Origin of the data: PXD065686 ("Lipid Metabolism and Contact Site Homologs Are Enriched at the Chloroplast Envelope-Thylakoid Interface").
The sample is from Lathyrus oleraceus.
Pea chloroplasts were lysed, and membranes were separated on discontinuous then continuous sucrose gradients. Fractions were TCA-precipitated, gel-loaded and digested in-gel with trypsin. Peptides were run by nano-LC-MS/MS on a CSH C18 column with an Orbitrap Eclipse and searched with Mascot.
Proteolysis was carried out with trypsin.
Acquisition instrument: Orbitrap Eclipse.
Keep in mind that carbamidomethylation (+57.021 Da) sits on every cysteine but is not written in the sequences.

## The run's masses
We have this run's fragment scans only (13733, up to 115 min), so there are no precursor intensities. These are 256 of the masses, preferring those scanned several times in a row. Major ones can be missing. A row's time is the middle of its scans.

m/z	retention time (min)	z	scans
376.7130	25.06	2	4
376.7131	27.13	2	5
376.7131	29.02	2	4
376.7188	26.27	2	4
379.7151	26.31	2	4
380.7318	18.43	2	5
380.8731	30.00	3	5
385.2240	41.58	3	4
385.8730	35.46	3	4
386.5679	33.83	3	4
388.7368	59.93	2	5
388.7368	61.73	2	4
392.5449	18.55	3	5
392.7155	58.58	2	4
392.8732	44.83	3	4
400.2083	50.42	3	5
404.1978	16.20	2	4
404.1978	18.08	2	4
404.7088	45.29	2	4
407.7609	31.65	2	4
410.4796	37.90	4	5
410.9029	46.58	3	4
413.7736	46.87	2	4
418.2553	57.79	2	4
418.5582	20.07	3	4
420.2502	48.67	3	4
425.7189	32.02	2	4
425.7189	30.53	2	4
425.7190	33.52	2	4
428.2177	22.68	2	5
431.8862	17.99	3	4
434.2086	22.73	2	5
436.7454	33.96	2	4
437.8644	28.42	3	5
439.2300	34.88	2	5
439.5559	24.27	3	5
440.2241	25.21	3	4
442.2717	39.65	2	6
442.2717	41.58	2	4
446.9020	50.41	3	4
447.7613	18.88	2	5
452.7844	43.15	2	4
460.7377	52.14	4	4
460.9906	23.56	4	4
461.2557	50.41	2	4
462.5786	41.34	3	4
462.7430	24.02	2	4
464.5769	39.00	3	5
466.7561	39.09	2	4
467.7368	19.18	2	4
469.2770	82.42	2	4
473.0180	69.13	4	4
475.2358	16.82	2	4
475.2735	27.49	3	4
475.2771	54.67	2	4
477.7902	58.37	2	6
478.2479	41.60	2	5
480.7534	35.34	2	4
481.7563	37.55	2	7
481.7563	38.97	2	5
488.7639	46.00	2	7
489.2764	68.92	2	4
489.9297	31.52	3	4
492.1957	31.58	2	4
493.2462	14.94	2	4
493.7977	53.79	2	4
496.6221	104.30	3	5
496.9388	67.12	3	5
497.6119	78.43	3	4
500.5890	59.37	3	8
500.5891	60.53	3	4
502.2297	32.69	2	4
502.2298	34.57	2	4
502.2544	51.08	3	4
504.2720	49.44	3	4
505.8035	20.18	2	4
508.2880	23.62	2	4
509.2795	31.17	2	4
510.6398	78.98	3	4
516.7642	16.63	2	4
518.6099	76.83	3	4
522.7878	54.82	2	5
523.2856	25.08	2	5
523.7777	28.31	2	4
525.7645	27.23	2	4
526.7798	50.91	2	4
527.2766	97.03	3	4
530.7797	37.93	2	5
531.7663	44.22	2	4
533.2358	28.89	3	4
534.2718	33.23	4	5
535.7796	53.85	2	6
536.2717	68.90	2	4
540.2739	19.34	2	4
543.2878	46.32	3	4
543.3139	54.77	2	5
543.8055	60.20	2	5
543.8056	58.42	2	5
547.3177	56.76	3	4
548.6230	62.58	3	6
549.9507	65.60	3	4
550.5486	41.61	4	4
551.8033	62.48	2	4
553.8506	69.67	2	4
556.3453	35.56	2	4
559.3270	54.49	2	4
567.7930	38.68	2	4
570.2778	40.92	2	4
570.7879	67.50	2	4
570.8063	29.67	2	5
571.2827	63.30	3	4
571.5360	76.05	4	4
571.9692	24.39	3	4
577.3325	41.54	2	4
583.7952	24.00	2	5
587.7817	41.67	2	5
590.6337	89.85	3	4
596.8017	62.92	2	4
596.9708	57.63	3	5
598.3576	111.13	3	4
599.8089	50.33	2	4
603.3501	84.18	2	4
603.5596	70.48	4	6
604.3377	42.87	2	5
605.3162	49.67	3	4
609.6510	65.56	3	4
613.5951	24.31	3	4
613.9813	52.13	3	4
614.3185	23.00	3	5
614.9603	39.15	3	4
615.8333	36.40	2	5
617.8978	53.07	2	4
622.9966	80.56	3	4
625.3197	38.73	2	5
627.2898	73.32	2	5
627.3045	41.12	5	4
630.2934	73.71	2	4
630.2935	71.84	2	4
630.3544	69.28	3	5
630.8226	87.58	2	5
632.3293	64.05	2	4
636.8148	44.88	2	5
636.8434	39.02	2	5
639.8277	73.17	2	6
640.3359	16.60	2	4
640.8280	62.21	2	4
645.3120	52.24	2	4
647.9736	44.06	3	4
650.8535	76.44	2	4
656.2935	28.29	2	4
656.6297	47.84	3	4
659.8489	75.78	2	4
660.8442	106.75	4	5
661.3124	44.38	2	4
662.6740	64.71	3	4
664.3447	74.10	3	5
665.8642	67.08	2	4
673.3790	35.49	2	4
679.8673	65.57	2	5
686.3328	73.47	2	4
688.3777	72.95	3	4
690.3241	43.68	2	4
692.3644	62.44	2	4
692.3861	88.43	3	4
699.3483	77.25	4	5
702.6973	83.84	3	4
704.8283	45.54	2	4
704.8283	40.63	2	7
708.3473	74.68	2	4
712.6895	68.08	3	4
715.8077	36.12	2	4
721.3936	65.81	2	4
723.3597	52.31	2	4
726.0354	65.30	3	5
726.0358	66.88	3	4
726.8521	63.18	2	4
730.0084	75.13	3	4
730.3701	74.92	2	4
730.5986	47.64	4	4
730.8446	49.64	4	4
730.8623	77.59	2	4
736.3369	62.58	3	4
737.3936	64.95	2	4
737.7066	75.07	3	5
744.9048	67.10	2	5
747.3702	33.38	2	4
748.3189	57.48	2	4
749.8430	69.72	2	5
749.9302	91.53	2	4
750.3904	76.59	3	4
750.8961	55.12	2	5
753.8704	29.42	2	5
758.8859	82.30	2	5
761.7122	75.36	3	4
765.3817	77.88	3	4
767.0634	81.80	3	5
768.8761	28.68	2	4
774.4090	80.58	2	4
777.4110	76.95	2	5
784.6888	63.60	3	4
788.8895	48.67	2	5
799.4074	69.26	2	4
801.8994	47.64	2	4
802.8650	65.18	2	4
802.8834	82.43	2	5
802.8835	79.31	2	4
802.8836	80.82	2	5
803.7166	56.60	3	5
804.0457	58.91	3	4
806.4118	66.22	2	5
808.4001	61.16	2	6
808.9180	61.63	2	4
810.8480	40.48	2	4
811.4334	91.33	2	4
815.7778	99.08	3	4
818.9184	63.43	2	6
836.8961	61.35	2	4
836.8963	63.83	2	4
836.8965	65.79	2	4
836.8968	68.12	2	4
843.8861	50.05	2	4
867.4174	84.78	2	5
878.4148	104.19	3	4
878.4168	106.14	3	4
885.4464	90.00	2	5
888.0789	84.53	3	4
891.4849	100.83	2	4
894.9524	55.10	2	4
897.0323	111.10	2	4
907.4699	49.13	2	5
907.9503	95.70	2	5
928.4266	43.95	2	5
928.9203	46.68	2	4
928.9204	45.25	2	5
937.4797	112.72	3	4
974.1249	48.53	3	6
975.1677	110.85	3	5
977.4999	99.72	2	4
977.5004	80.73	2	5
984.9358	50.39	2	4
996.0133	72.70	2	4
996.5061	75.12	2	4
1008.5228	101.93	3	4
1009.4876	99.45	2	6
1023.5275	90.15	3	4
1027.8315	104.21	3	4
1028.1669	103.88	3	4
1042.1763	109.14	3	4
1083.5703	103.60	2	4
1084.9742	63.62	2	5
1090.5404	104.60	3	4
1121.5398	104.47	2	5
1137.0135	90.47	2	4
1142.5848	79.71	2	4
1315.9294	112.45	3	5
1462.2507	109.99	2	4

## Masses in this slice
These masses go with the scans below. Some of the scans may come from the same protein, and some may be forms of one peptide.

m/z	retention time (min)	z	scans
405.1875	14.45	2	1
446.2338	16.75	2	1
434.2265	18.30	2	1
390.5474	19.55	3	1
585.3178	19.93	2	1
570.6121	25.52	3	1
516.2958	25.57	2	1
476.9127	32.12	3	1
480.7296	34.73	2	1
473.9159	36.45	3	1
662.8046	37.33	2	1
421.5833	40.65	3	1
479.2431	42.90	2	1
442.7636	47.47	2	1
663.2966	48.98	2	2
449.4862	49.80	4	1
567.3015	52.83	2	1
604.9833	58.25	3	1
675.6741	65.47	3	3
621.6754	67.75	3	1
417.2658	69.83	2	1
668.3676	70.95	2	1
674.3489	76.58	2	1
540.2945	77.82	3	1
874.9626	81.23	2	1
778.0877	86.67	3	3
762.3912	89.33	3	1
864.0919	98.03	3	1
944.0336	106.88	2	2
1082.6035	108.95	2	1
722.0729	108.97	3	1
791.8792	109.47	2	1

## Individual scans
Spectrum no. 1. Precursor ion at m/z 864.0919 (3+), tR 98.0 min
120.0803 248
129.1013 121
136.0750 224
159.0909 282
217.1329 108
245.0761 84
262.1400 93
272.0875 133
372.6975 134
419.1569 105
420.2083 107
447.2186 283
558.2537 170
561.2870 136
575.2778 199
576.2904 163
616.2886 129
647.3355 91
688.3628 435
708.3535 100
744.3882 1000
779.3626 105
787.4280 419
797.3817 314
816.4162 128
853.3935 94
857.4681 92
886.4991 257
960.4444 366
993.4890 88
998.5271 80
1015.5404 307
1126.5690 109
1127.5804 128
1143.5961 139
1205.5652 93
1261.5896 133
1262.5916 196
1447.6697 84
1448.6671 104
Explained peaks: [(262.1400, "y2 +DK"), (447.2186, "y4 +GQ"), (575.2778, "y5 +Q"), (688.3628, "y6 +I"), (787.4280, "y7 +V"), (886.4991, "y8 +V"), (1015.5404, "y9 +E"), (1143.5961, "y10 +Q"), (797.3817, "b7"), (960.4444, "b8 +Y"), (1261.5896, "b11 +PFG"), (1447.6697, "b12 +W"), (129.1013, "y1-H2O"), (558.2537, "y5-NH3"), (1126.5690, "y10-NH3"), (779.3626, "b7-H2O"), (616.2886, "internal-PFGWQ"), (120.0803, "imm(F)"), (136.0750, "imm(Y)"), (159.0909, "imm(W)"), (1127.5804, "y10-NH3+i"), (1262.5916, "b11+i"), (1448.6671, "b12+i")]
Candidate peptides:
1. KDGYSFVYPFGWQEVVIQGQDK [99%]

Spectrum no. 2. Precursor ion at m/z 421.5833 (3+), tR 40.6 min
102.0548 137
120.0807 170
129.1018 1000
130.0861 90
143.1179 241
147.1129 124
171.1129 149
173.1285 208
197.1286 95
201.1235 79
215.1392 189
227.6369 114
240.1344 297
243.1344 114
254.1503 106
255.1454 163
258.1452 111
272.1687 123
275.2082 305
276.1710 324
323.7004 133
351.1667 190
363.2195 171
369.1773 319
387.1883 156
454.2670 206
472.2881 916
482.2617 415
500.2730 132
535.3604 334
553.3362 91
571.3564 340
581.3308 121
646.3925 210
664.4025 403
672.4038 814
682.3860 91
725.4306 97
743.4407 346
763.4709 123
Explained peaks: [(147.1129, "y1 +K"), (275.2082, "y2 +K"), (535.3604, "y4 +LF"), (664.4025, "y5 +E"), (763.4709, "y6 +V"), (258.1452, "b2 +EK"), (387.1883, "b3 +E"), (500.2730, "b4 +I"), (129.1018, "y1-H2O"), (130.0861, "y1-NH3"), (646.3925, "y5-H2O"), (323.7004, "y5-H2O(2+)"), (240.1344, "b2-H2O"), (369.1773, "b3-H2O"), (482.2617, "b4-H2O"), (581.3308, "b5-H2O"), (102.0548, "a1"), (120.0807, "imm(F)")]
Candidate peptides:
1. EKEIVELFKK [99%]
Probable second peptide in the scan: VATVSLPR (2+, m/z 421.76): b2 171.1129, y4 472.2881, y5 571.3564, y6 672.4038, y7 743.4407

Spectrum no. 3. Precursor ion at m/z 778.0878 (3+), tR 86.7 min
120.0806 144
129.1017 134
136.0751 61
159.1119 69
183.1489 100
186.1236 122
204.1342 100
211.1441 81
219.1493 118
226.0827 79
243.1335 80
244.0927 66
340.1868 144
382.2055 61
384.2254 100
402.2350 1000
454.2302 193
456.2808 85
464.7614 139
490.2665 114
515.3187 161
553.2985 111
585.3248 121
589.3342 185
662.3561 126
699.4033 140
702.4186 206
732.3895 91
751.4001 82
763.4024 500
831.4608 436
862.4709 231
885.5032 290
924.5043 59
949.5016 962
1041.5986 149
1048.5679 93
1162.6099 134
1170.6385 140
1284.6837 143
Explained peaks: [(204.1342, "y2 +GK"), (402.2350, "y4 +PT"), (515.3187, "y5 +I"), (662.3561, "y6 +M(+15.99)"), (763.4024, "y7 +T"), (382.2055, "y7(2+)"), (862.4709, "y8 +V"), (949.5016, "y9 +S"), (1048.5679, "y10 +V"), (1162.6099, "y11 +N"), (751.4001, "y14(2+) +PLE"), (490.2665, "b4"), (589.3342, "b5 +V"), (702.4186, "b6 +I"), (831.4608, "b7 +E"), (464.7614, "b8(2+) +P"), (1041.5986, "b9 +L"), (1170.6385, "b10 +E"), (1284.6837, "b11 +N"), (129.1017, "y1-H2O"), (186.1236, "y2-H2O"), (384.2254, "y4-H2O"), (699.4033, "y7-CH4SO"), (885.5032, "y9-CH4SO"), (219.1493, "a2"), (183.1489, "internal-PL-CO"), (211.1441, "internal-PL"), (226.0827, "internal-EN-H2O"), (243.1335, "internal-IE"), (244.0927, "internal-EN"), (340.1868, "internal-IEP"), (454.2302, "internal-PLEN"), (456.2808, "internal-KDVI"), (553.2985, "internal-PLENV"), (120.0806, "imm(F)")]
Candidate peptides:
1. VFKDVIEPLENVSVTM(+15.99)IPTGK [99%]

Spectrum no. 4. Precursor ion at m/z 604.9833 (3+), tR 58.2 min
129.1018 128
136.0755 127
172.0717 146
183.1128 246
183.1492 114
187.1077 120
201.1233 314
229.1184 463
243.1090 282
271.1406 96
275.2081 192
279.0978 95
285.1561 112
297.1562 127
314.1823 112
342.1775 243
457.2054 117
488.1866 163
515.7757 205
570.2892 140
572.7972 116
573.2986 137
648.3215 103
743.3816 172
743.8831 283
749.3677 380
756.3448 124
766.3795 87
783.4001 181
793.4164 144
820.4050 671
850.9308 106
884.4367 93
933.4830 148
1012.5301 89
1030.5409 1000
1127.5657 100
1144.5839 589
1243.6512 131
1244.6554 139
Explained peaks: [(275.2081, "y2 +KK"), (648.3215, "y5 +EED"), (749.3677, "y6 +T"), (820.4050, "y7 +A"), (933.4830, "y8 +L"), (1030.5409, "y9 +P"), (515.7757, "y9(2+)"), (1144.5839, "y10 +N"), (572.7972, "y10(2+)"), (1243.6512, "y11 +V"), (743.3816, "y14(2+) +GNA"), (229.1184, "b2 +LD"), (570.2892, "b6"), (783.4001, "b8 +VN"), (129.1018, "y1-H2O"), (187.1077, "y3-NH3(2+)"), (1012.5301, "y9-H2O"), (1127.5657, "y10-NH3"), (766.3795, "b8-NH3"), (201.1233, "a2"), (172.0717, "internal-GN"), (243.1090, "internal-GNA"), (271.1406, "internal-VGN"), (285.1561, "internal-NAV"), (342.1775, "internal-VGNA"), (573.2986, "y10(2+)+i"), (743.8831, "y14(2+)+i"), (1244.6554, "y11+i")]
Candidate peptides:
1. LDVGNAVNPLATEEDKK [99%]

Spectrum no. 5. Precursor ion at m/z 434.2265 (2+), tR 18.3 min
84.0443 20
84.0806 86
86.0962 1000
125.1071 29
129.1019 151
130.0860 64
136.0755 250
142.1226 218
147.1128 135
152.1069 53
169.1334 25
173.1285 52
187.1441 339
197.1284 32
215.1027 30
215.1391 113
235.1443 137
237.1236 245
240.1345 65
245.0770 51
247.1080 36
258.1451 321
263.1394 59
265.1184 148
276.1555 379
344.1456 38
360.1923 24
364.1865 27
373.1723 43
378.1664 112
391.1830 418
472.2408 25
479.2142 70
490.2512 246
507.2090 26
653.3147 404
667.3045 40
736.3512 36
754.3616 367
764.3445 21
Explained peaks: [(147.1128, "y1 +K"), (276.1555, "y2 +E"), (391.1830, "y3 +D"), (490.2512, "y4 +V"), (653.3147, "y5 +Y"), (754.3616, "y6 +T"), (215.1391, "b2 +IT"), (129.1019, "y1-H2O"), (130.0860, "y1-NH3"), (258.1451, "y2-H2O"), (373.1723, "y3-H2O"), (472.2408, "y4-H2O"), (736.3512, "y6-H2O"), (197.1284, "b2-H2O"), (360.1923, "b3-H2O"), (187.1441, "a2"), (215.1027, "internal-VD"), (235.1443, "internal-YV-CO"), (237.1236, "internal-TY-CO"), (245.0770, "internal-DE"), (247.1080, "internal-TY-H2O"), (263.1394, "internal-YV"), (265.1184, "internal-TY"), (344.1456, "internal-VDE"), (364.1865, "internal-TYV"), (378.1664, "internal-YVD"), (479.2142, "internal-TYVD"), (507.2090, "internal-YVDE"), (84.0443, "imm(E-H2O)"), (84.0806, "imm(K-NH3)"), (86.0962, "imm(L/I)"), (136.0755, "imm(Y)")]
Candidate peptides:
1. ITYVDEK [99%]

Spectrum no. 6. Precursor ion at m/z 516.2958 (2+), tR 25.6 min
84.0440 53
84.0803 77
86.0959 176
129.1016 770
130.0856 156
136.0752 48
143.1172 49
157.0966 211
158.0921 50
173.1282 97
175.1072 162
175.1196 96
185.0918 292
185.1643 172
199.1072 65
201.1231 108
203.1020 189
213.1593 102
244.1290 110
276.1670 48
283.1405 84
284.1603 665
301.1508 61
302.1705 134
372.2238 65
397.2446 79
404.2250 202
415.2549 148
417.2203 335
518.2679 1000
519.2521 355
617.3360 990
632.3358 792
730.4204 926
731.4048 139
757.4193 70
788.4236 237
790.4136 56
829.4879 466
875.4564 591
Explained peaks: [(175.1196, "y1 +R"), (417.2203, "y5"), (518.2679, "y6 +T"), (617.3360, "y7 +V"), (730.4204, "y8 +L"), (829.4879, "y9 +V"), (203.1020, "b2 +TT"), (302.1705, "b3 +V"), (415.2549, "b4 +L"), (158.0921, "y1-NH3"), (185.0918, "b2-H2O"), (284.1603, "b3-H2O"), (397.2446, "b4-H2O"), (175.1072, "a2"), (173.1282, "internal-TV-CO"), (185.1643, "internal-VL-CO"), (201.1231, "internal-TV"), (213.1593, "internal-VL"), (86.0959, "imm(L/I)")]
Candidate peptides:
1. TTVLVTGAGGR [99%]

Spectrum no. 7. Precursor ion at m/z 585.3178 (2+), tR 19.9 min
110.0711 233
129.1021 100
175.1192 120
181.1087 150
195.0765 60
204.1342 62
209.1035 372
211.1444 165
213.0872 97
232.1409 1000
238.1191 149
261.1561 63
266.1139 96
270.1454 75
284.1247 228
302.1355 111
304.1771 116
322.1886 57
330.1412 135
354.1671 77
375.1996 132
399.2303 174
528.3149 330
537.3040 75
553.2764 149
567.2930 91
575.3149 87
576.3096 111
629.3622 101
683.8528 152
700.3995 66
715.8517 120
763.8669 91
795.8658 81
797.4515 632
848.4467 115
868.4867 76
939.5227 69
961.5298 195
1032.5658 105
Explained peaks: [(204.1342, "y2 +GK"), (375.1996, "y4 +GN"), (575.3149, "y6 +SI"), (848.4467, "y9 +SSV"), (961.5298, "y10 +L"), (1032.5658, "y11 +A"), (209.1035, "b2 +HA"), (322.1886, "b3 +L"), (129.1021, "y1-H2O"), (304.1771, "b3-H2O"), (181.1087, "a2"), (576.3096, "precursor-H2O(2+)"), (110.0711, "imm(H)")]
Candidate peptides:
1. HALSSVSIGNGK [99%]

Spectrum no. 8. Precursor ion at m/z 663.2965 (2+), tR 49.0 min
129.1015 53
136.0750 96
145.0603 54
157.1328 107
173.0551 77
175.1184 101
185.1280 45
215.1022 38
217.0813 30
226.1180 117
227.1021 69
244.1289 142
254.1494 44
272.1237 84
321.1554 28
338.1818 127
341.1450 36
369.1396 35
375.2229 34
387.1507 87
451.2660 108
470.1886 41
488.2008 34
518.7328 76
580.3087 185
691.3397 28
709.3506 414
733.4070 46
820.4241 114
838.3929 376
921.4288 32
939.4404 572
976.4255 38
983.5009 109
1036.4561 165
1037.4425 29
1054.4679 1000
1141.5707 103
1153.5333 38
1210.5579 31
Explained peaks: [(175.1184, "y1 +R"), (338.1818, "y2 +Y"), (451.2660, "y3 +I"), (580.3087, "y4 +E"), (709.3506, "y5 +E"), (838.3929, "y6 +E"), (939.4404, "y7 +T"), (1054.4679, "y8 +D"), (1153.5333, "y9 +V"), (1210.5579, "y10 +G"), (173.0551, "b2 +N(+0.98)G"), (272.1237, "b3 +V"), (387.1507, "b4 +D"), (488.2008, "b5 +T"), (321.1554, "y2-NH3"), (691.3397, "y5-H2O"), (921.4288, "y7-H2O"), (1036.4561, "y8-H2O"), (1037.4425, "y8-NH3"), (518.7328, "y8-H2O(2+)"), (369.1396, "b4-H2O"), (470.1886, "b5-H2O"), (145.0603, "a2"), (244.1289, "a3"), (215.1022, "internal-VD"), (217.0813, "internal-DT"), (136.0750, "imm(Y)")]
Candidate peptides:
1. N(+0.98)GVDTEEEIYR [99%]

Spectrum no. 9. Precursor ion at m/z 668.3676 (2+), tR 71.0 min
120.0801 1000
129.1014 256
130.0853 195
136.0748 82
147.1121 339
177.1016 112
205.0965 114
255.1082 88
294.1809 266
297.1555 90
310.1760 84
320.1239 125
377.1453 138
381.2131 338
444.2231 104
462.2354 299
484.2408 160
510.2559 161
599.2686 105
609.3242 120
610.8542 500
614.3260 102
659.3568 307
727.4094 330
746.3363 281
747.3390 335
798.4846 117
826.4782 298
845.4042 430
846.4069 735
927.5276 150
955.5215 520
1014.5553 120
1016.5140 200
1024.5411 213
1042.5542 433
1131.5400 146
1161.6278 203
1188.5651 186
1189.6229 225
Explained peaks: [(147.1121, "y1 +K"), (294.1809, "y2 +F"), (381.2131, "y3 +S"), (510.2559, "y4 +E"), (609.3242, "y5 +V"), (610.8542, "y10(2+)"), (614.3260, "b5"), (727.4094, "b6 +I"), (826.4782, "b7 +V"), (955.5215, "b8 +E"), (1042.5542, "b9 +S"), (1189.6229, "b10 +F"), (129.1014, "y1-H2O"), (130.0853, "y1-NH3"), (255.1082, "b2-NH3"), (1024.5411, "b9-H2O"), (798.4846, "a7"), (927.5276, "a8"), (1014.5553, "a9"), (1161.6278, "a10"), (659.3568, "precursor-H2O(2+)"), (120.0801, "imm(F)")]
Candidate peptides:
1. DRLQTIVESFK [99%]
Probable second peptide in the scan: FGDGIVFDSSYK (2+, m/z 667.82): b2 205.0965, y2 310.1760, b3 320.1239, b4 377.1453, y4 484.2408, y5 599.2686, y6 746.3363, y7 845.4042

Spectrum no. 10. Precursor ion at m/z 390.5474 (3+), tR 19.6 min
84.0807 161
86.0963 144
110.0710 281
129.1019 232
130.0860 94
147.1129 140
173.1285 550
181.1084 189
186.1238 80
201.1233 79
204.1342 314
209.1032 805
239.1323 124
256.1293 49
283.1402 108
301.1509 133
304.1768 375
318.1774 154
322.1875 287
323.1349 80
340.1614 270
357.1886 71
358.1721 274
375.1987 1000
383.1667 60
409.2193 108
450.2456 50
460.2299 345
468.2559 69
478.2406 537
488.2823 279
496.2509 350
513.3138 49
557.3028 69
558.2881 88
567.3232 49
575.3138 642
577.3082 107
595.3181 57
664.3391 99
Same neutral mass as scan 7, at another charge and at about the same time. Recurring here: scan 7's b2, b3, y2, y4 and y6.
Explained peaks: [(147.1129, "y1 +K"), (204.1342, "y2 +G"), (318.1774, "y3 +N"), (375.1987, "y4 +G"), (488.2823, "y5 +I"), (575.3138, "y6 +S"), (209.1032, "b2 +HA"), (322.1875, "b3 +L"), (409.2193, "b4 +S"), (496.2509, "b5 +S"), (595.3181, "b6 +V"), (129.1019, "y1-H2O"), (130.0860, "y1-NH3"), (186.1238, "y2-H2O"), (301.1509, "y3-NH3"), (357.1886, "y4-H2O"), (358.1721, "y4-NH3"), (557.3028, "y6-H2O"), (558.2881, "y6-NH3"), (304.1768, "b3-H2O"), (478.2406, "b5-H2O"), (577.3082, "b6-H2O"), (664.3391, "b7-H2O"), (181.1084, "a2"), (468.2559, "a5"), (567.3232, "a6"), (173.1285, "internal-LS-CO"), (201.1233, "internal-LS"), (84.0807, "imm(K-NH3)"), (86.0963, "imm(L/I)"), (110.0710, "imm(H)")]
Candidate peptides:
1. HALSSVSIGNGK [99%]

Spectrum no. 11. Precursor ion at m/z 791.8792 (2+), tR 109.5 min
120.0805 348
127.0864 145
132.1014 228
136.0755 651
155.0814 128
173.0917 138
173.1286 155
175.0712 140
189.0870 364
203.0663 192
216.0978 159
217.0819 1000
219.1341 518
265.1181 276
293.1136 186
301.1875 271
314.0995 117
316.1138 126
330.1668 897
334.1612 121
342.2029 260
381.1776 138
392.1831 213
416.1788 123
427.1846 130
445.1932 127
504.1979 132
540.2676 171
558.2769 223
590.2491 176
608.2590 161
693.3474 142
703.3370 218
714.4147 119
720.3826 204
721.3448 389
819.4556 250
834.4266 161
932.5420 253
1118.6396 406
Explained peaks: [(132.1014, "y1 +L"), (219.1341, "y2 +S"), (334.1612, "y3 +D"), (217.0819, "b2 +SE"), (330.1668, "b3 +I"), (558.2769, "b5 +LD"), (721.3448, "b6 +Y"), (834.4266, "b7 +L"), (445.1932, "y4-H2O"), (540.2676, "b5-H2O"), (703.3370, "b6-H2O"), (189.0870, "a2"), (693.3474, "a6"), (155.0814, "internal-TA-H2O"), (173.0917, "internal-TA"), (175.0712, "internal-DS-CO"), (203.0663, "internal-DS"), (216.0978, "internal-NT"), (316.1138, "internal-AED"), (342.2029, "internal-ILD"), (392.1831, "internal-LDY"), (416.1788, "internal-NTAE"), (136.0755, "imm(Y)")]
Candidate peptides:
1. SEILDYLNTAEDSL [99%]

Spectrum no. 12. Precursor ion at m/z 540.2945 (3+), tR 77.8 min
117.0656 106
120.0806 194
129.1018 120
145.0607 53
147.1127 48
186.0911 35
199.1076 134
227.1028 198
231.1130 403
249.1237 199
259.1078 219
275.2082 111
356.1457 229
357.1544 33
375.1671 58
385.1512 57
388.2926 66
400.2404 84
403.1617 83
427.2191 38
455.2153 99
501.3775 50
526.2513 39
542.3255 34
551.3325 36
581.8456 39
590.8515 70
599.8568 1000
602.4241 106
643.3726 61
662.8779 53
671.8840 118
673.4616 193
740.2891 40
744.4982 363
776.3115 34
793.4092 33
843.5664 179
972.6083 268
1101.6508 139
Explained peaks: [(147.1127, "y1 +K"), (275.2082, "y2 +K"), (388.2926, "y3 +I"), (501.3775, "y4 +L"), (602.4241, "y5 +T"), (673.4616, "y6 +A"), (744.4982, "y7 +A"), (843.5664, "y8 +V"), (972.6083, "y9 +E"), (1101.6508, "y10 +E"), (551.3325, "y10(2+)"), (599.8568, "y11(2+) +P"), (643.3726, "y12(2+) +S"), (671.8840, "y13(2+) +G"), (776.3115, "b7"), (129.1018, "y1-H2O"), (542.3255, "y10-H2O(2+)"), (590.8515, "y11-H2O(2+)"), (662.8779, "y13-H2O(2+)"), (259.1078, "b2-H2O"), (403.1617, "b4-H2O"), (249.1237, "a2"), (117.0656, "internal-GS-CO"), (145.0607, "internal-GS"), (199.1076, "internal-PE-CO"), (227.1028, "internal-PE"), (356.1457, "internal-PEE"), (455.2153, "internal-PEEV"), (526.2513, "internal-PEEVA"), (120.0806, "imm(F)")]
Candidate peptides:
1. EFGSPEEVAATLIKK [99%]

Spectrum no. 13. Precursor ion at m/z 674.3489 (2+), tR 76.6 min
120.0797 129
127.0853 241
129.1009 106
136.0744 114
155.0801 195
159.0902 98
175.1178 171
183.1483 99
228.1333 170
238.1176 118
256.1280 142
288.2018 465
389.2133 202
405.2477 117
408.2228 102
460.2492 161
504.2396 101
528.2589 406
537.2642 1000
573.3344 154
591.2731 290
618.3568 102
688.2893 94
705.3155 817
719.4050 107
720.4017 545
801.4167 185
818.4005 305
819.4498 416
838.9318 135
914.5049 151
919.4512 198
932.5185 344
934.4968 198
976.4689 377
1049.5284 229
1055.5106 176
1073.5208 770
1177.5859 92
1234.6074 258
Explained peaks: [(175.1178, "y1 +R"), (288.2018, "y2 +I"), (460.2492, "y4 +GD"), (573.3344, "y5 +I"), (720.4017, "y6 +F"), (934.4968, "y8 +DV"), (1049.5284, "y9 +D"), (1177.5859, "y11 +GA"), (1234.6074, "y12 +G"), (228.1333, "b3 +IGG"), (120.0797, "imm(F)")]
Candidate peptides:
1. IGGADDVFIGDIR [99%]

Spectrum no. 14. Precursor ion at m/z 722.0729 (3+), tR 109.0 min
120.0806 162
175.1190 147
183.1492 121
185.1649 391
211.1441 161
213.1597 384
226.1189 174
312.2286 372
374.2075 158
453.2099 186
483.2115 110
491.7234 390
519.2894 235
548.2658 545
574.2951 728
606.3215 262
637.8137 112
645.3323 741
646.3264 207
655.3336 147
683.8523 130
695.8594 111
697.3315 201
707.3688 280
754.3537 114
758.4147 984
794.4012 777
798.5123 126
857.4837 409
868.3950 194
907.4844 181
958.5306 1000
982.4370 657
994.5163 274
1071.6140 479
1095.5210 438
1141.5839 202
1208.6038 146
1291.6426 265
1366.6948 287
Explained peaks: [(175.1190, "y1 +R"), (519.2894, "y5"), (606.3215, "y6 +S"), (707.3688, "y7 +T"), (794.4012, "y8 +S"), (907.4844, "y9 +I"), (994.5163, "y10 +S"), (1141.5839, "y11 +F"), (1366.6948, "y13 +PQ"), (683.8523, "y13(2+)"), (213.1597, "b2 +LV"), (312.2286, "b3 +V"), (798.5123, "b7"), (185.1649, "a2"), (374.2075, "internal-PLY"), (120.0806, "imm(F)")]
Candidate peptides:
1. LVVLPLYPQFSISTSGSSLR [99%]
Probable second peptide in the scan: HLSDPFGNNLLTVIAGNVER (3+, m/z 722.71): b4 453.2099, y5 574.2951, y6 645.3323, b6 697.3315, b7 754.3537, y7 758.4147, y8 857.4837, b8 868.3950, y9 958.5306, b9 982.4370, y10 1071.6140, b10 1095.5210, b11 1208.6038

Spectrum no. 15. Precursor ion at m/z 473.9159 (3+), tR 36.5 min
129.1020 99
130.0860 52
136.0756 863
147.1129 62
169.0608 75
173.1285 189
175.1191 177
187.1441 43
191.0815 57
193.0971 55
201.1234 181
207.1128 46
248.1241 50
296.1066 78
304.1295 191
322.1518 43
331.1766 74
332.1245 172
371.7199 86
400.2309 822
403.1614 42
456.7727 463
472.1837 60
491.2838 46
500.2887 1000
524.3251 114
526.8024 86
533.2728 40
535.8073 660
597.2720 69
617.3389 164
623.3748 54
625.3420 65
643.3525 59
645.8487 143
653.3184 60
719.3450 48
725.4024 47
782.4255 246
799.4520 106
Explained peaks: [(175.1191, "y1 +R"), (371.7199, "y7(2+)"), (799.4520, "y8 +G"), (400.2309, "y8(2+)"), (456.7727, "y9(2+) +I"), (500.2887, "y10(2+) +S"), (535.8073, "y11(2+) +A"), (617.3389, "y12(2+) +Y"), (645.8487, "y13(2+) +G"), (524.3251, "y4-NH3"), (725.4024, "y7-NH3"), (782.4255, "y8-NH3"), (491.2838, "y10-H2O(2+)"), (526.8024, "y11-H2O(2+)"), (169.0608, "b2-H2O"), (332.1245, "b3-H2O"), (403.1614, "b4-H2O"), (173.1285, "internal-SI-CO"), (201.1234, "internal-SI"), (136.0756, "imm(Y)")]
Candidate peptides:
1. EGYASIGGGSPLRR [99%]

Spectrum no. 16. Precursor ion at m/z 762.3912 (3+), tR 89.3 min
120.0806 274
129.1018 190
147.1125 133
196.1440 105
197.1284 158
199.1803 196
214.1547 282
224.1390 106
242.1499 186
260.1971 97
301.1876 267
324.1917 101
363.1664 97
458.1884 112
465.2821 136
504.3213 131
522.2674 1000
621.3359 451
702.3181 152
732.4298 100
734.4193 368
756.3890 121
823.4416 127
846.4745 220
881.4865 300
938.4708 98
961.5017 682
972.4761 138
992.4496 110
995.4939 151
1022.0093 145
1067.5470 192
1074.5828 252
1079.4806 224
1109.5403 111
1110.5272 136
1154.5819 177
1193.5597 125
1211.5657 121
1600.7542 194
Explained peaks: nothing assigned
Candidate peptides: unassigned
Some peaks fit a peptide that may have been co-isolated: QLVASGKPDSFSGEFLVPSYR (3+, m/z 762.06): b2 242.1499, y4 522.2674, y5 621.3359, y6 734.4193, y7 881.4865, y9 1067.5470, y10 1154.5819, y14 1600.7542

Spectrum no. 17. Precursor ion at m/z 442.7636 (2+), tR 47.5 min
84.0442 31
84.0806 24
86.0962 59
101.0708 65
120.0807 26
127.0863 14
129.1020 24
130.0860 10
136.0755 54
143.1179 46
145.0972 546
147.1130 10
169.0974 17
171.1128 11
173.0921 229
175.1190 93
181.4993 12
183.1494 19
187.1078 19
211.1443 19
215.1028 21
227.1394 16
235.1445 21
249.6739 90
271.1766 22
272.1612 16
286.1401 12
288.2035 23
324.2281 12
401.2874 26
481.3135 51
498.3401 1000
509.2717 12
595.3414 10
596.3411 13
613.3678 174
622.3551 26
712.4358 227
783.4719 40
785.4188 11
Explained peaks: [(175.1190, "y1 +R"), (288.2035, "y2 +L"), (401.2874, "y3 +L"), (498.3401, "y4 +P"), (249.6739, "y4(2+)"), (613.3678, "y5 +N(+0.98)"), (712.4358, "y6 +V"), (783.4719, "y7 +A"), (173.0921, "b2 +TA"), (272.1612, "b3 +V"), (271.1766, "y2-NH3"), (481.3135, "y4-NH3"), (596.3411, "y5-NH3"), (145.0972, "a2"), (143.1179, "internal-AV-CO"), (171.1128, "internal-AV"), (183.1494, "internal-PL-CO"), (187.1078, "internal-VN(+0.98)-CO"), (211.1443, "internal-PL"), (215.1028, "internal-VN(+0.98)"), (286.1401, "internal-AVN(+0.98)"), (324.2281, "internal-PLL"), (86.0962, "imm(L/I)")]
Candidate peptides:
1. TAVN(+0.98)PLLR [99%]

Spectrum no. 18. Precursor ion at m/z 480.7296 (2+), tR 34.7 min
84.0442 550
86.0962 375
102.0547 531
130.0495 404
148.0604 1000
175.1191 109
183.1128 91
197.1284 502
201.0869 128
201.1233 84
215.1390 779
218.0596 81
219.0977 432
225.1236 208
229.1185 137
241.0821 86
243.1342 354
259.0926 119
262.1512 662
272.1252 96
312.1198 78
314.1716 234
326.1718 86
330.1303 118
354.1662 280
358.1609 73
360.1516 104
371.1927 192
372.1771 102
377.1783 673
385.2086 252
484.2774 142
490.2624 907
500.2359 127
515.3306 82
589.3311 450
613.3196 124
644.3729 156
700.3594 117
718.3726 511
Explained peaks: [(148.0604, "y1 +E"), (219.0977, "y2 +A"), (243.1342, "b2 +IE"), (314.1716, "b3 +A"), (385.2086, "b4 +A"), (484.2774, "b5 +V"), (613.3196, "b6 +E"), (130.0495, "y1-H2O"), (201.0869, "y2-H2O"), (330.1303, "y3-H2O"), (225.1236, "b2-H2O"), (215.1390, "a2"), (272.1252, "internal-EAA"), (358.1609, "internal-VEE"), (371.1927, "internal-EAAV"), (84.0442, "imm(E-H2O)"), (86.0962, "imm(L/I)"), (102.0547, "imm(E)")]
Candidate peptides:
1. IEAAVEEAE [99%]

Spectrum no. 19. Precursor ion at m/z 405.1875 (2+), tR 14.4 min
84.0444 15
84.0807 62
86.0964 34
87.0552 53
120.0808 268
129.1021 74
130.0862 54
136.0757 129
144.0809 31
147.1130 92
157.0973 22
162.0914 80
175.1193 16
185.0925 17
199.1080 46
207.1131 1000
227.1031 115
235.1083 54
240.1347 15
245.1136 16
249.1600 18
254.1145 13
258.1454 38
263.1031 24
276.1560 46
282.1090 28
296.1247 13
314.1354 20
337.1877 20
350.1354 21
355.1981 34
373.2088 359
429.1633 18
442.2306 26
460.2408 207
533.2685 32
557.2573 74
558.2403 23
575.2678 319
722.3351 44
Explained peaks: [(147.1130, "y1 +K"), (276.1560, "y2 +E"), (373.2088, "y3 +P"), (460.2408, "y4 +S"), (575.2678, "y5 +D"), (722.3351, "y6 +F"), (235.1083, "b2 +SF"), (350.1354, "b3 +D"), (129.1021, "y1-H2O"), (130.0862, "y1-NH3"), (258.1454, "y2-H2O"), (355.1981, "y3-H2O"), (442.2306, "y4-H2O"), (557.2573, "y5-H2O"), (558.2403, "y5-NH3"), (207.1131, "a2"), (157.0973, "internal-SP-CO"), (185.0925, "internal-SP"), (199.1080, "internal-PE-CO"), (227.1031, "internal-PE"), (263.1031, "internal-FD"), (296.1247, "internal-SPE-H2O"), (314.1354, "internal-SPE"), (429.1633, "internal-DSPE"), (84.0444, "imm(E-H2O)"), (84.0807, "imm(K-NH3)"), (120.0808, "imm(F)")]
Candidate peptides:
1. SFDSPEK [99%]

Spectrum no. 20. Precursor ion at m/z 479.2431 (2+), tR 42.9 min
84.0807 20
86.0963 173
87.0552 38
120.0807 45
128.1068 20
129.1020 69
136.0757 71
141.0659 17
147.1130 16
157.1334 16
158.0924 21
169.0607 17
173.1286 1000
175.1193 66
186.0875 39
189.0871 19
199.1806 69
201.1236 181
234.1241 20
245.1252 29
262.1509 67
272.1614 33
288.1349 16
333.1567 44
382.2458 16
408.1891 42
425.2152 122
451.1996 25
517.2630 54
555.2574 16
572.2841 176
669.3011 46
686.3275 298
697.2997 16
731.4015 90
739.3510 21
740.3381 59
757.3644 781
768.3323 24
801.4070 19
Explained peaks: [(175.1193, "y1 +R"), (262.1509, "y2 +S"), (425.2152, "y3 +Y"), (572.2841, "y4 +F"), (686.3275, "y5 +N"), (757.3644, "y6 +A"), (201.1236, "b2 +SL"), (272.1614, "b3 +A"), (158.0924, "y1-NH3"), (245.1252, "y2-NH3"), (408.1891, "y3-NH3"), (555.2574, "y4-NH3"), (669.3011, "y5-NH3"), (739.3510, "y6-H2O"), (740.3381, "y6-NH3"), (173.1286, "a2"), (186.0875, "internal-AN"), (333.1567, "internal-ANF"), (86.0963, "imm(L/I)"), (87.0552, "imm(N)"), (120.0807, "imm(F)"), (136.0757, "imm(Y)")]
Candidate peptides:
1. SLANFYSR [99%]

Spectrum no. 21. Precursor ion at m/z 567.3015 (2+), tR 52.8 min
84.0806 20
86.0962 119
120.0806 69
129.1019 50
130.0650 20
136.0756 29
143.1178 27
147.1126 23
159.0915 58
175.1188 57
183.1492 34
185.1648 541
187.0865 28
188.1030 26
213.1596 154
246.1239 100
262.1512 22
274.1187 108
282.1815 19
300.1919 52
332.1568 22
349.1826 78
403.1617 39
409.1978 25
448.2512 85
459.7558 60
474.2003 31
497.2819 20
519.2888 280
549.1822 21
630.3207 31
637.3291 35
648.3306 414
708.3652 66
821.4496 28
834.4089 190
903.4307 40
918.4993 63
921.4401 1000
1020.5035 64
Explained peaks: [(175.1188, "y1 +R"), (262.1512, "y2 +S"), (349.1826, "y3 +S"), (448.2512, "y4 +V"), (519.2888, "y5 +A"), (648.3306, "y6 +E"), (834.4089, "y7 +W"), (921.4401, "y8 +S"), (1020.5035, "y9 +V"), (213.1596, "b2 +LV"), (300.1919, "b3 +S"), (332.1568, "y3-NH3"), (630.3207, "y6-H2O"), (409.1978, "y7-NH3(2+)"), (903.4307, "y8-H2O"), (282.1815, "b3-H2O"), (185.1648, "a2"), (246.1239, "internal-SW-CO"), (274.1187, "internal-SW"), (403.1617, "internal-SWE"), (474.2003, "internal-SWEA"), (86.0962, "imm(L/I)"), (159.0915, "imm(W)")]
Candidate peptides:
1. LVSWEAVSSR [99%]

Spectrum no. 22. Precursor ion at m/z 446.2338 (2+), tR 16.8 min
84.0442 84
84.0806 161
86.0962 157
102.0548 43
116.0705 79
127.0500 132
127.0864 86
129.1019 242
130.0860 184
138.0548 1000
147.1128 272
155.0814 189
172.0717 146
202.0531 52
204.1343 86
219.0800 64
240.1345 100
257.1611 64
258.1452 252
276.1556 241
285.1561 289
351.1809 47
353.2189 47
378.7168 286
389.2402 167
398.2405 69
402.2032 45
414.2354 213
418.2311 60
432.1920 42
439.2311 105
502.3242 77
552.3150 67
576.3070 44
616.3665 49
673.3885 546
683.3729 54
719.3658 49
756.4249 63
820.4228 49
Explained peaks: [(147.1128, "y1 +K"), (276.1556, "y2 +E"), (389.2402, "y3 +I"), (502.3242, "y4 +L"), (616.3665, "y5 +N"), (673.3885, "y6 +G"), (820.4228, "y7 +M(+15.99)"), (219.0800, "b2 +AM(+15.99)"), (129.1019, "y1-H2O"), (130.0860, "y1-NH3"), (258.1452, "y2-H2O"), (756.4249, "y7-CH4SO"), (402.2032, "y7-NH3(2+)"), (155.0814, "b2-CH4SO"), (439.2311, "b5-CH4SO"), (552.3150, "b6-CH4SO"), (414.2354, "precursor-CH4SO(2+)"), (285.1561, "internal-GNL"), (398.2405, "internal-GNLI"), (432.1920, "internal-M(+15.99)GNL"), (84.0442, "imm(E-H2O)"), (84.0806, "imm(K-NH3)"), (86.0962, "imm(L/I)"), (102.0548, "imm(E)")]
Candidate peptides:
1. AM(+15.99)GNLIEK [99%]

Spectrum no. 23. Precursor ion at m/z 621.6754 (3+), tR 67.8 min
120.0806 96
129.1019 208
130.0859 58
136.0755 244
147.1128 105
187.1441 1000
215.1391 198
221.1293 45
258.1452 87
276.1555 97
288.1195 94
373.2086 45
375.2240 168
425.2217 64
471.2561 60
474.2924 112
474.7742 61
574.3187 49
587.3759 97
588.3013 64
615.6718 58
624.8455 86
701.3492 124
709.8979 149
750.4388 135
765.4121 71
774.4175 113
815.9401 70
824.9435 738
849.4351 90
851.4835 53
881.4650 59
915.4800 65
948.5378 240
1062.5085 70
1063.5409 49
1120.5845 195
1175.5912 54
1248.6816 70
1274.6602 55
Explained peaks: nothing assigned
Candidate peptides: no peptide assigned

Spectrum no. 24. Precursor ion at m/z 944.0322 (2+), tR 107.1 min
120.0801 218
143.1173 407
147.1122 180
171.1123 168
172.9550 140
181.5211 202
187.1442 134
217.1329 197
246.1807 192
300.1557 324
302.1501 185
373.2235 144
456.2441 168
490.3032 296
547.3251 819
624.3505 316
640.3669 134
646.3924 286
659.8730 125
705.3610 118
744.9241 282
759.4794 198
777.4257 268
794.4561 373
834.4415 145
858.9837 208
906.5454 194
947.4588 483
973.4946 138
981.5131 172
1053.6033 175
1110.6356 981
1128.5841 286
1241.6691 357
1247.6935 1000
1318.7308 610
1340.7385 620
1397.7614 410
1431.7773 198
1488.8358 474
Explained peaks: [(147.1122, "y1 +K"), (246.1807, "y2 +V"), (490.3032, "y4 +PF"), (547.3251, "y5 +G"), (646.3924, "y6 +V"), (759.4794, "y7 +L"), (906.5454, "y8 +F"), (1110.6356, "y10 +GF"), (1247.6935, "y11 +H"), (624.3505, "y11(2+)"), (1318.7308, "y12 +A"), (659.8730, "y12(2+)"), (1488.8358, "y14 +GL"), (744.9241, "y14(2+)"), (794.4561, "y15(2+) +V"), (858.9837, "y16(2+) +E"), (171.1123, "b2 +GI"), (300.1557, "b3 +E"), (456.2441, "b5 +VG"), (640.3669, "b7 +LA"), (777.4257, "b8 +H"), (834.4415, "b9 +G"), (981.5131, "b10 +F"), (1128.5841, "b11 +F"), (1241.6691, "b12 +L"), (1340.7385, "b13 +V"), (1397.7614, "b14 +G"), (143.1173, "a2"), (302.1501, "internal-GPF"), (120.0801, "imm(F)")]
Candidate peptides:
1. GIEVGLAHGFFLVGPFVK [99%]

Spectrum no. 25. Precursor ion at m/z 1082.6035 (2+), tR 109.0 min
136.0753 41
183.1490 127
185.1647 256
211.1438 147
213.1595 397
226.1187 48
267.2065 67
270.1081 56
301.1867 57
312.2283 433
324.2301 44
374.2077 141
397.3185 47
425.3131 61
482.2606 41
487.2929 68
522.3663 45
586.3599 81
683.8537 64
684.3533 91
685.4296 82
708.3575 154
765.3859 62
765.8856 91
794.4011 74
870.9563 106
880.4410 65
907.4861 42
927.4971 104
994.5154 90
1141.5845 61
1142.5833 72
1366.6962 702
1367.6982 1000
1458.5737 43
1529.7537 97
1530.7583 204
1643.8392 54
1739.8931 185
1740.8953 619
Same neutral mass as scan 14, at another charge and at about the same time. The peaks in common include scan 14's b2, b3, y8, y9, y10, y11, y13 and y13(2+).
Explained peaks: [(794.4011, "y8"), (907.4861, "y9 +I"), (994.5154, "y10 +S"), (1141.5845, "y11 +F"), (1366.6962, "y13 +PQ"), (683.8537, "y13(2+)"), (1529.7537, "y14 +Y"), (765.3859, "y14(2+)"), (1739.8931, "y16 +PL"), (213.1595, "b2 +LV"), (312.2283, "b3 +V"), (425.3131, "b4 +L"), (522.3663, "b5 +P"), (185.1647, "a2"), (397.3185, "a4"), (183.1490, "internal-LP-CO"), (211.1438, "internal-LP"), (226.1187, "internal-PQ"), (324.2301, "internal-LPL"), (374.2077, "internal-PLY"), (487.2929, "internal-LPLY"), (136.0753, "imm(Y)"), (684.3533, "y13(2+)+i"), (765.8856, "y14(2+)+i"), (1142.5833, "y11+i"), (1367.6982, "y13+i")]
Candidate peptides:
1. LVVLPLYPQFSISTSGSSLR [99%]

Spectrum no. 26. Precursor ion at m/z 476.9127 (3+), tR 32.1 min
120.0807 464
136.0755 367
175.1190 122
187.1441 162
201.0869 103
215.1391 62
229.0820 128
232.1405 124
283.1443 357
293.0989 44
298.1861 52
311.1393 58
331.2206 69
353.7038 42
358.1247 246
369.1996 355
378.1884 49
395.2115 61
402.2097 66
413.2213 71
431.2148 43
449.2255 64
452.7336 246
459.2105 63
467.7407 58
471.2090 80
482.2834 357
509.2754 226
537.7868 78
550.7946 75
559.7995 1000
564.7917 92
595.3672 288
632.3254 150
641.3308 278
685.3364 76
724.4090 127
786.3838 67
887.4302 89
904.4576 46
Explained peaks: [(175.1190, "y1 +R"), (331.2206, "y2 +R"), (402.2097, "y7(2+)"), (904.4576, "y8 +T"), (452.7336, "y8(2+)"), (509.2754, "y9(2+) +L"), (559.7995, "y10(2+) +T"), (641.3308, "y11(2+) +Y"), (311.1393, "b2 +FY"), (685.3364, "y6-NH3"), (786.3838, "y7-NH3"), (887.4302, "y8-NH3"), (550.7946, "y10-H2O(2+)"), (632.3254, "y11-H2O(2+)"), (283.1443, "a2"), (187.1441, "internal-TL-CO"), (215.1391, "internal-TL"), (120.0807, "imm(F)"), (136.0755, "imm(Y)")]
Candidate peptides:
1. FYTLTTGANERR [99%]

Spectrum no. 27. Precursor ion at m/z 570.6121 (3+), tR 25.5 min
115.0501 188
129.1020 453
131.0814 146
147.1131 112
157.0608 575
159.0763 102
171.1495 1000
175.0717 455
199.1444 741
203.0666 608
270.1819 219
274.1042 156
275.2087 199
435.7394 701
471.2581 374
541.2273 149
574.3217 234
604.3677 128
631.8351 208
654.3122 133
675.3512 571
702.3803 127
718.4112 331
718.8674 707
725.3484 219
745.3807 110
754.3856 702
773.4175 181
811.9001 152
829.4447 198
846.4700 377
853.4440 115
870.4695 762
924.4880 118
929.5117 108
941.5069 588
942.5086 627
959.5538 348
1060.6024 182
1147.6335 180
Explained peaks: [(147.1131, "y1 +K"), (275.2087, "y2 +K"), (604.3677, "y5 +SLE"), (718.4112, "y6 +N"), (846.4700, "y7 +Q"), (959.5538, "y8 +L"), (1060.6024, "y9 +T"), (1147.6335, "y10 +S"), (574.3217, "y10(2+)"), (631.8351, "y11(2+) +D"), (675.3512, "y12(2+) +S"), (718.8674, "y13(2+) +S"), (754.3856, "y14(2+) +A"), (811.9001, "y15(2+) +D"), (203.0666, "b2 +SD"), (274.1042, "b3 +A"), (129.1020, "y1-H2O"), (829.4447, "y7-NH3"), (745.3807, "y14-H2O(2+)"), (175.0717, "a2"), (131.0814, "internal-AS-CO"), (159.0763, "internal-AS")]
Candidate peptides:
1. SDASSDSTLQNSLEKK [99%]

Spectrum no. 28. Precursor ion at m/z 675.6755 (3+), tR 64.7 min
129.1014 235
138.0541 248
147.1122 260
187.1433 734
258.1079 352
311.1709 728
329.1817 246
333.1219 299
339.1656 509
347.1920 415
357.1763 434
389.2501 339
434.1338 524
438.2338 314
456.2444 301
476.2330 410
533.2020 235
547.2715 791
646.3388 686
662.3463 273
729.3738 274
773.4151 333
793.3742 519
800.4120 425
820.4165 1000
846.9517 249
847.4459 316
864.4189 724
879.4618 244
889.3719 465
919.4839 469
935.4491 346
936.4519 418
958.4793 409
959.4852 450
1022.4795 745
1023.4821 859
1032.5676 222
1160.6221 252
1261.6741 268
Explained peaks: nothing assigned
Candidate peptides: unassigned
Some peaks fit a peptide that may have been co-isolated: EGAVVCASDISAAM(+15.99)VAEAEK (3+, m/z 675.32): y1 147.1122, b3 258.1079, y3 347.1920, b4 357.1763, b5 456.2444, y4 476.2330, y5 547.2715, y6 646.3388, y7 793.3742, y8 864.4189, b9 889.3719, y9 935.4491, y10 1022.4795

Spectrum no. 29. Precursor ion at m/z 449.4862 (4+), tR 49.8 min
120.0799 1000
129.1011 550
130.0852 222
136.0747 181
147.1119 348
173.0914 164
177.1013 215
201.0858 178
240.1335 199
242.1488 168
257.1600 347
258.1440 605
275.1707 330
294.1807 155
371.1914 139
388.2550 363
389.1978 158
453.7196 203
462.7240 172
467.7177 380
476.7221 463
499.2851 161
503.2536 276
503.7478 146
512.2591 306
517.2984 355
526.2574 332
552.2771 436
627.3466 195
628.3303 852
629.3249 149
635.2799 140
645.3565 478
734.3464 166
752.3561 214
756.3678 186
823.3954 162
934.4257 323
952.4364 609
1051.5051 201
Explained peaks: [(147.1119, "y1 +K"), (275.1707, "y2 +Q"), (388.2550, "y3 +L"), (517.2984, "y4 +E"), (645.3565, "y5 +Q"), (752.3561, "b6"), (823.3954, "b7 +A"), (952.4364, "b8 +E"), (476.7221, "b8(2+)"), (1051.5051, "b9 +V"), (526.2574, "b9(2+)"), (129.1011, "y1-H2O"), (130.0852, "y1-NH3"), (257.1600, "y2-H2O"), (258.1440, "y2-NH3"), (499.2851, "y4-H2O"), (627.3466, "y5-H2O"), (628.3303, "y5-NH3"), (635.2799, "b5-H2O"), (734.3464, "b6-H2O"), (934.4257, "b8-H2O"), (467.7177, "b8-H2O(2+)"), (173.0914, "internal-AE-CO"), (201.0858, "internal-AE"), (242.1488, "internal-LQ"), (371.1914, "internal-QEL")]
Candidate peptides:
1. EEHKEVAEVVQELQK [99%]

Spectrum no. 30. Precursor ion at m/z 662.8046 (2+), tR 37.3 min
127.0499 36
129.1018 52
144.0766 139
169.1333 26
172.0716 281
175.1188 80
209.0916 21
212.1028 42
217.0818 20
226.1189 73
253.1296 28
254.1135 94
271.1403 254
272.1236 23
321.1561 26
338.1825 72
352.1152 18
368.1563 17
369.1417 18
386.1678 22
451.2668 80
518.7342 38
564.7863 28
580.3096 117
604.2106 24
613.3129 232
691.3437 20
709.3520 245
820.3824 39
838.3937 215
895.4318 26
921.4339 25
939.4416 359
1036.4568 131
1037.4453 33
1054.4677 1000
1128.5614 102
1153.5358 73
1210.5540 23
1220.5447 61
Relative to scan 8, this peptide measures about 0.98 Da lighter. Shared peaks include scan 8's y3, y4, y5, y6, y7, y8, y9 and y10. Shifted by that mass: scan 8's b2 to 172.0716, b3 to 271.1403, b4 to 386.1678.
Explained peaks: [(175.1188, "y1 +R"), (338.1825, "y2 +Y"), (451.2668, "y3 +I"), (580.3096, "y4 +E"), (709.3520, "y5 +E"), (838.3937, "y6 +E"), (939.4416, "y7 +T"), (1054.4677, "y8 +D"), (1153.5358, "y9 +V"), (1210.5540, "y10 +G"), (172.0716, "b2 +NG"), (271.1403, "b3 +V"), (386.1678, "b4 +D"), (321.1561, "y2-NH3"), (691.3437, "y5-H2O"), (820.3824, "y6-H2O"), (921.4339, "y7-H2O"), (1036.4568, "y8-H2O"), (1037.4453, "y8-NH3"), (518.7342, "y8-H2O(2+)"), (253.1296, "b3-H2O"), (254.1135, "b3-NH3"), (368.1563, "b4-H2O"), (369.1417, "b4-NH3"), (144.0766, "a2"), (217.0818, "internal-DT"), (272.1236, "internal-GVD")]
Candidate peptides:
1. NGVDTEEEIYR [99%]

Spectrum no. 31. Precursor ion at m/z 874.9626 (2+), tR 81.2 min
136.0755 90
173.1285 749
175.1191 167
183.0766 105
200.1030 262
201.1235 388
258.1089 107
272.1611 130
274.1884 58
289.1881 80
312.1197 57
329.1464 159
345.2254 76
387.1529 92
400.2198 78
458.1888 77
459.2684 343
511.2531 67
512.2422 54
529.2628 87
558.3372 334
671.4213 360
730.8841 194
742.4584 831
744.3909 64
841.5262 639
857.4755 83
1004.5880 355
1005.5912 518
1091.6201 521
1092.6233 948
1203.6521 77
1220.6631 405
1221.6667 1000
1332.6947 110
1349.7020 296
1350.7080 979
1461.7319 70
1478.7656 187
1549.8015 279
Explained peaks: [(175.1191, "y1 +R"), (274.1884, "y2 +V"), (345.2254, "y3 +A"), (459.2684, "y4 +N"), (558.3372, "y5 +V"), (671.4213, "y6 +L"), (742.4584, "y7 +A"), (841.5262, "y8 +V"), (1004.5880, "y9 +Y"), (1091.6201, "y10 +S"), (1220.6631, "y11 +E"), (1349.7020, "y12 +E"), (201.1235, "b2 +TV"), (272.1611, "b3 +A"), (400.2198, "b4 +Q"), (529.2628, "b5 +E"), (511.2531, "b5-H2O"), (173.1285, "a2"), (200.1030, "internal-AQ"), (258.1089, "internal-QE"), (329.1464, "internal-AQE"), (387.1529, "internal-QEE"), (458.1888, "internal-AQEE"), (136.0755, "imm(Y)")]
Candidate peptides:
1. TVAQEESYVALVNAVR [99%]

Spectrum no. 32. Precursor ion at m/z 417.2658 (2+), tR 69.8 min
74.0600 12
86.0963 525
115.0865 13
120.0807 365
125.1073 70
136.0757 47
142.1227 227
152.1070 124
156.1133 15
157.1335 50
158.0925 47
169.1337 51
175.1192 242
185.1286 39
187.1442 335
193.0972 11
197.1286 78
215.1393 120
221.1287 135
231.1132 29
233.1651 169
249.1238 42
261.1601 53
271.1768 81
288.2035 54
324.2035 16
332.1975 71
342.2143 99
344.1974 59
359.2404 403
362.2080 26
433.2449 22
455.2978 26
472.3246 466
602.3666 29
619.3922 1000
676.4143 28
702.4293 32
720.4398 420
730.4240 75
Explained peaks: [(175.1192, "y1 +R"), (288.2035, "y2 +L"), (359.2404, "y3 +A"), (472.3246, "y4 +I"), (619.3922, "y5 +F"), (720.4398, "y6 +T"), (215.1393, "b2 +LT"), (362.2080, "b3 +F"), (158.0925, "y1-NH3"), (271.1768, "y2-NH3"), (342.2143, "y3-NH3"), (455.2978, "y4-NH3"), (602.3666, "y5-NH3"), (702.4293, "y6-H2O"), (197.1286, "b2-H2O"), (344.1974, "b3-H2O"), (187.1442, "a2"), (157.1335, "internal-IA-CO"), (185.1286, "internal-IA"), (221.1287, "internal-TF-CO"), (231.1132, "internal-TF-H2O"), (233.1651, "internal-FI-CO"), (249.1238, "internal-TF"), (261.1601, "internal-FI"), (332.1975, "internal-FIA"), (433.2449, "internal-TFIA"), (74.0600, "imm(T)"), (86.0963, "imm(L/I)"), (120.0807, "imm(F)")]
Candidate peptides:
1. LTFIALR [99%]

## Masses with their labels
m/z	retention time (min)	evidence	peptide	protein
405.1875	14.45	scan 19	SFDSPEK	Ferrochelatase (A0A9D4VIH0)
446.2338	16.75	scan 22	AM(+15.99)GNLIEK	Ferrochelatase (A0A9D4VIH0)
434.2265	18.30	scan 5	ITYVDEK	Plastid-lipid-associated protein 8 (A0A9D4W436)
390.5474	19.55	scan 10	HALSSVSIGNGK	PsbP C-terminal domain-containing protein (A0A9D4Y203)
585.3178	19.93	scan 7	HALSSVSIGNGK	PsbP C-terminal domain-containing protein (A0A9D4Y203)
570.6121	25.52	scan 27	SDASSDSTLQNSLEKK	Lipoyl-binding domain-containing protein (A0A9D5ADS7)
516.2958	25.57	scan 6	TTVLVTGAGGR	NAD(P)-binding domain-containing protein (A0A9D4Y402)
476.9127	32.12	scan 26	FYTLTTGANERR	PsbP C-terminal domain-containing protein (A0A9D4Y203)
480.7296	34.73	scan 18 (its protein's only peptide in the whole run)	IEAAVEEAE	PetM of cytochrome b6/f complex subunit 7 (A0A9D4W7G1) (rests on one peptide)
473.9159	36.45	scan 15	EGYASIGGGSPLRR	Ferrochelatase (A0A9D4VIH0)
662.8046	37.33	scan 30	NGVDTEEEIYR	Cytochrome c-553 (A0A9D5A9H3)
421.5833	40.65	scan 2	EKEIVELFKK	Rho termination factor-like N-terminal domain-containing protein (A0A9D5A4I8)
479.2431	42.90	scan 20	SLANFYSR	Uncharacterized protein (A0A9D4WG32)
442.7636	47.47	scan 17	TAVN(+0.98)PLLR	Photosystem I reaction center subunit XI, chloroplastic (A0A9D4XXL8)
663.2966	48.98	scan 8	N(+0.98)GVDTEEEIYR	Cytochrome c-553 (A0A9D5A9H3)
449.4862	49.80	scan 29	EEHKEVAEVVQELQK	Plastid-lipid-associated protein 8 (A0A9D4W436)
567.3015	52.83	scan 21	LVSWEAVSSR	superoxide dismutase (A0A9D5A6Q2)
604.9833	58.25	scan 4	LDVGNAVNPLATEEDKK	superoxide dismutase (A0A9D5A6Q2)
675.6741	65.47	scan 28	unassigned	-
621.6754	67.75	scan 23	unassigned	-
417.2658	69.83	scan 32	LTFIALR	NmrA-like domain-containing protein (A0A9D4WIR4)
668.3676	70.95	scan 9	DRLQTIVESFK	PsbP C-terminal domain-containing protein (A0A9D4Y203)
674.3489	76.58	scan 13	IGGADDVFIGDIR	a variant or close relative of NAD(P)-binding domain-containing protein (A0A9D4Y402)
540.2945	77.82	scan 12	EFGSPEEVAATLIKK	PsbP C-terminal domain-containing protein (A0A9D4Y203)
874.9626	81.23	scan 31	TVAQEESYVALVNAVR	Uncharacterized protein (A0A9D4WG32)
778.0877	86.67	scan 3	VFKDVIEPLENVSVTM(+15.99)IPTGK	PsbP C-terminal domain-containing protein (A0A9D4Y203)
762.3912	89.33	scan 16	unassigned	-
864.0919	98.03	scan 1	KDGYSFVYPFGWQEVVIQGQDK	PsbP C-terminal domain-containing protein (A0A9D4Y203)
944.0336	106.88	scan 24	GIEVGLAHGFFLVGPFVK	Photosystem I reaction center subunit XI, chloroplastic (A0A9D4XXL8)
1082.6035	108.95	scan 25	LVVLPLYPQFSISTSGSSLR	Ferrochelatase (A0A9D4VIH0)
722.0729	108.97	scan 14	LVVLPLYPQFSISTSGSSLR	Ferrochelatase (A0A9D4VIH0)
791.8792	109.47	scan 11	SEILDYLNTAEDSL	Uncharacterized protein (A0A9D4WG32)

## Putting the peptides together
- Scans 1, 3, 7, 9, 10, 12 and 26: 6 peptides of PsbP C-terminal domain-containing protein (KIW84_035609, A0A9D4Y203). These scans cover residues 96-138, 143-157, 196-219 and 225-235 of its 239 residues.
- Scans 4 and 21: 2 peptides of superoxide dismutase (KIW84_061360, A0A9D5A6Q2). These scans cover residues 194-210 and 260-269 of its 313 residues.
- Scans 5 and 29: 2 peptides of Plastid-lipid-associated protein 8 (KIW84_060874, A0A9D4W436). These scans cover residues 79-93 and 206-212 of its 229 residues.
- Scans 6 and 13: 2 peptides of NAD(P)-binding domain-containing protein (KIW84_034442, A0A9D4Y402) or of its close relatives.
- Scans 11, 20 and 31: 3 peptides of Uncharacterized protein (KIW84_065625, A0A9D4WG32). These scans cover residues 158-181 and 194-207 of its 207 residues.
- Scans 14, 15, 19, 22 and 25: 4 peptides of Ferrochelatase (KIW84_071082, A0A9D4VIH0). These scans cover residues 172-185, 233-252, 284-291 and 295-301 of its 527 residues.
- Scans 17 and 24: 2 peptides of Photosystem I reaction center subunit XI, chloroplastic (KIW84_033432, A0A9D4XXL8). These scans cover residues 91-116 of its 214 residues.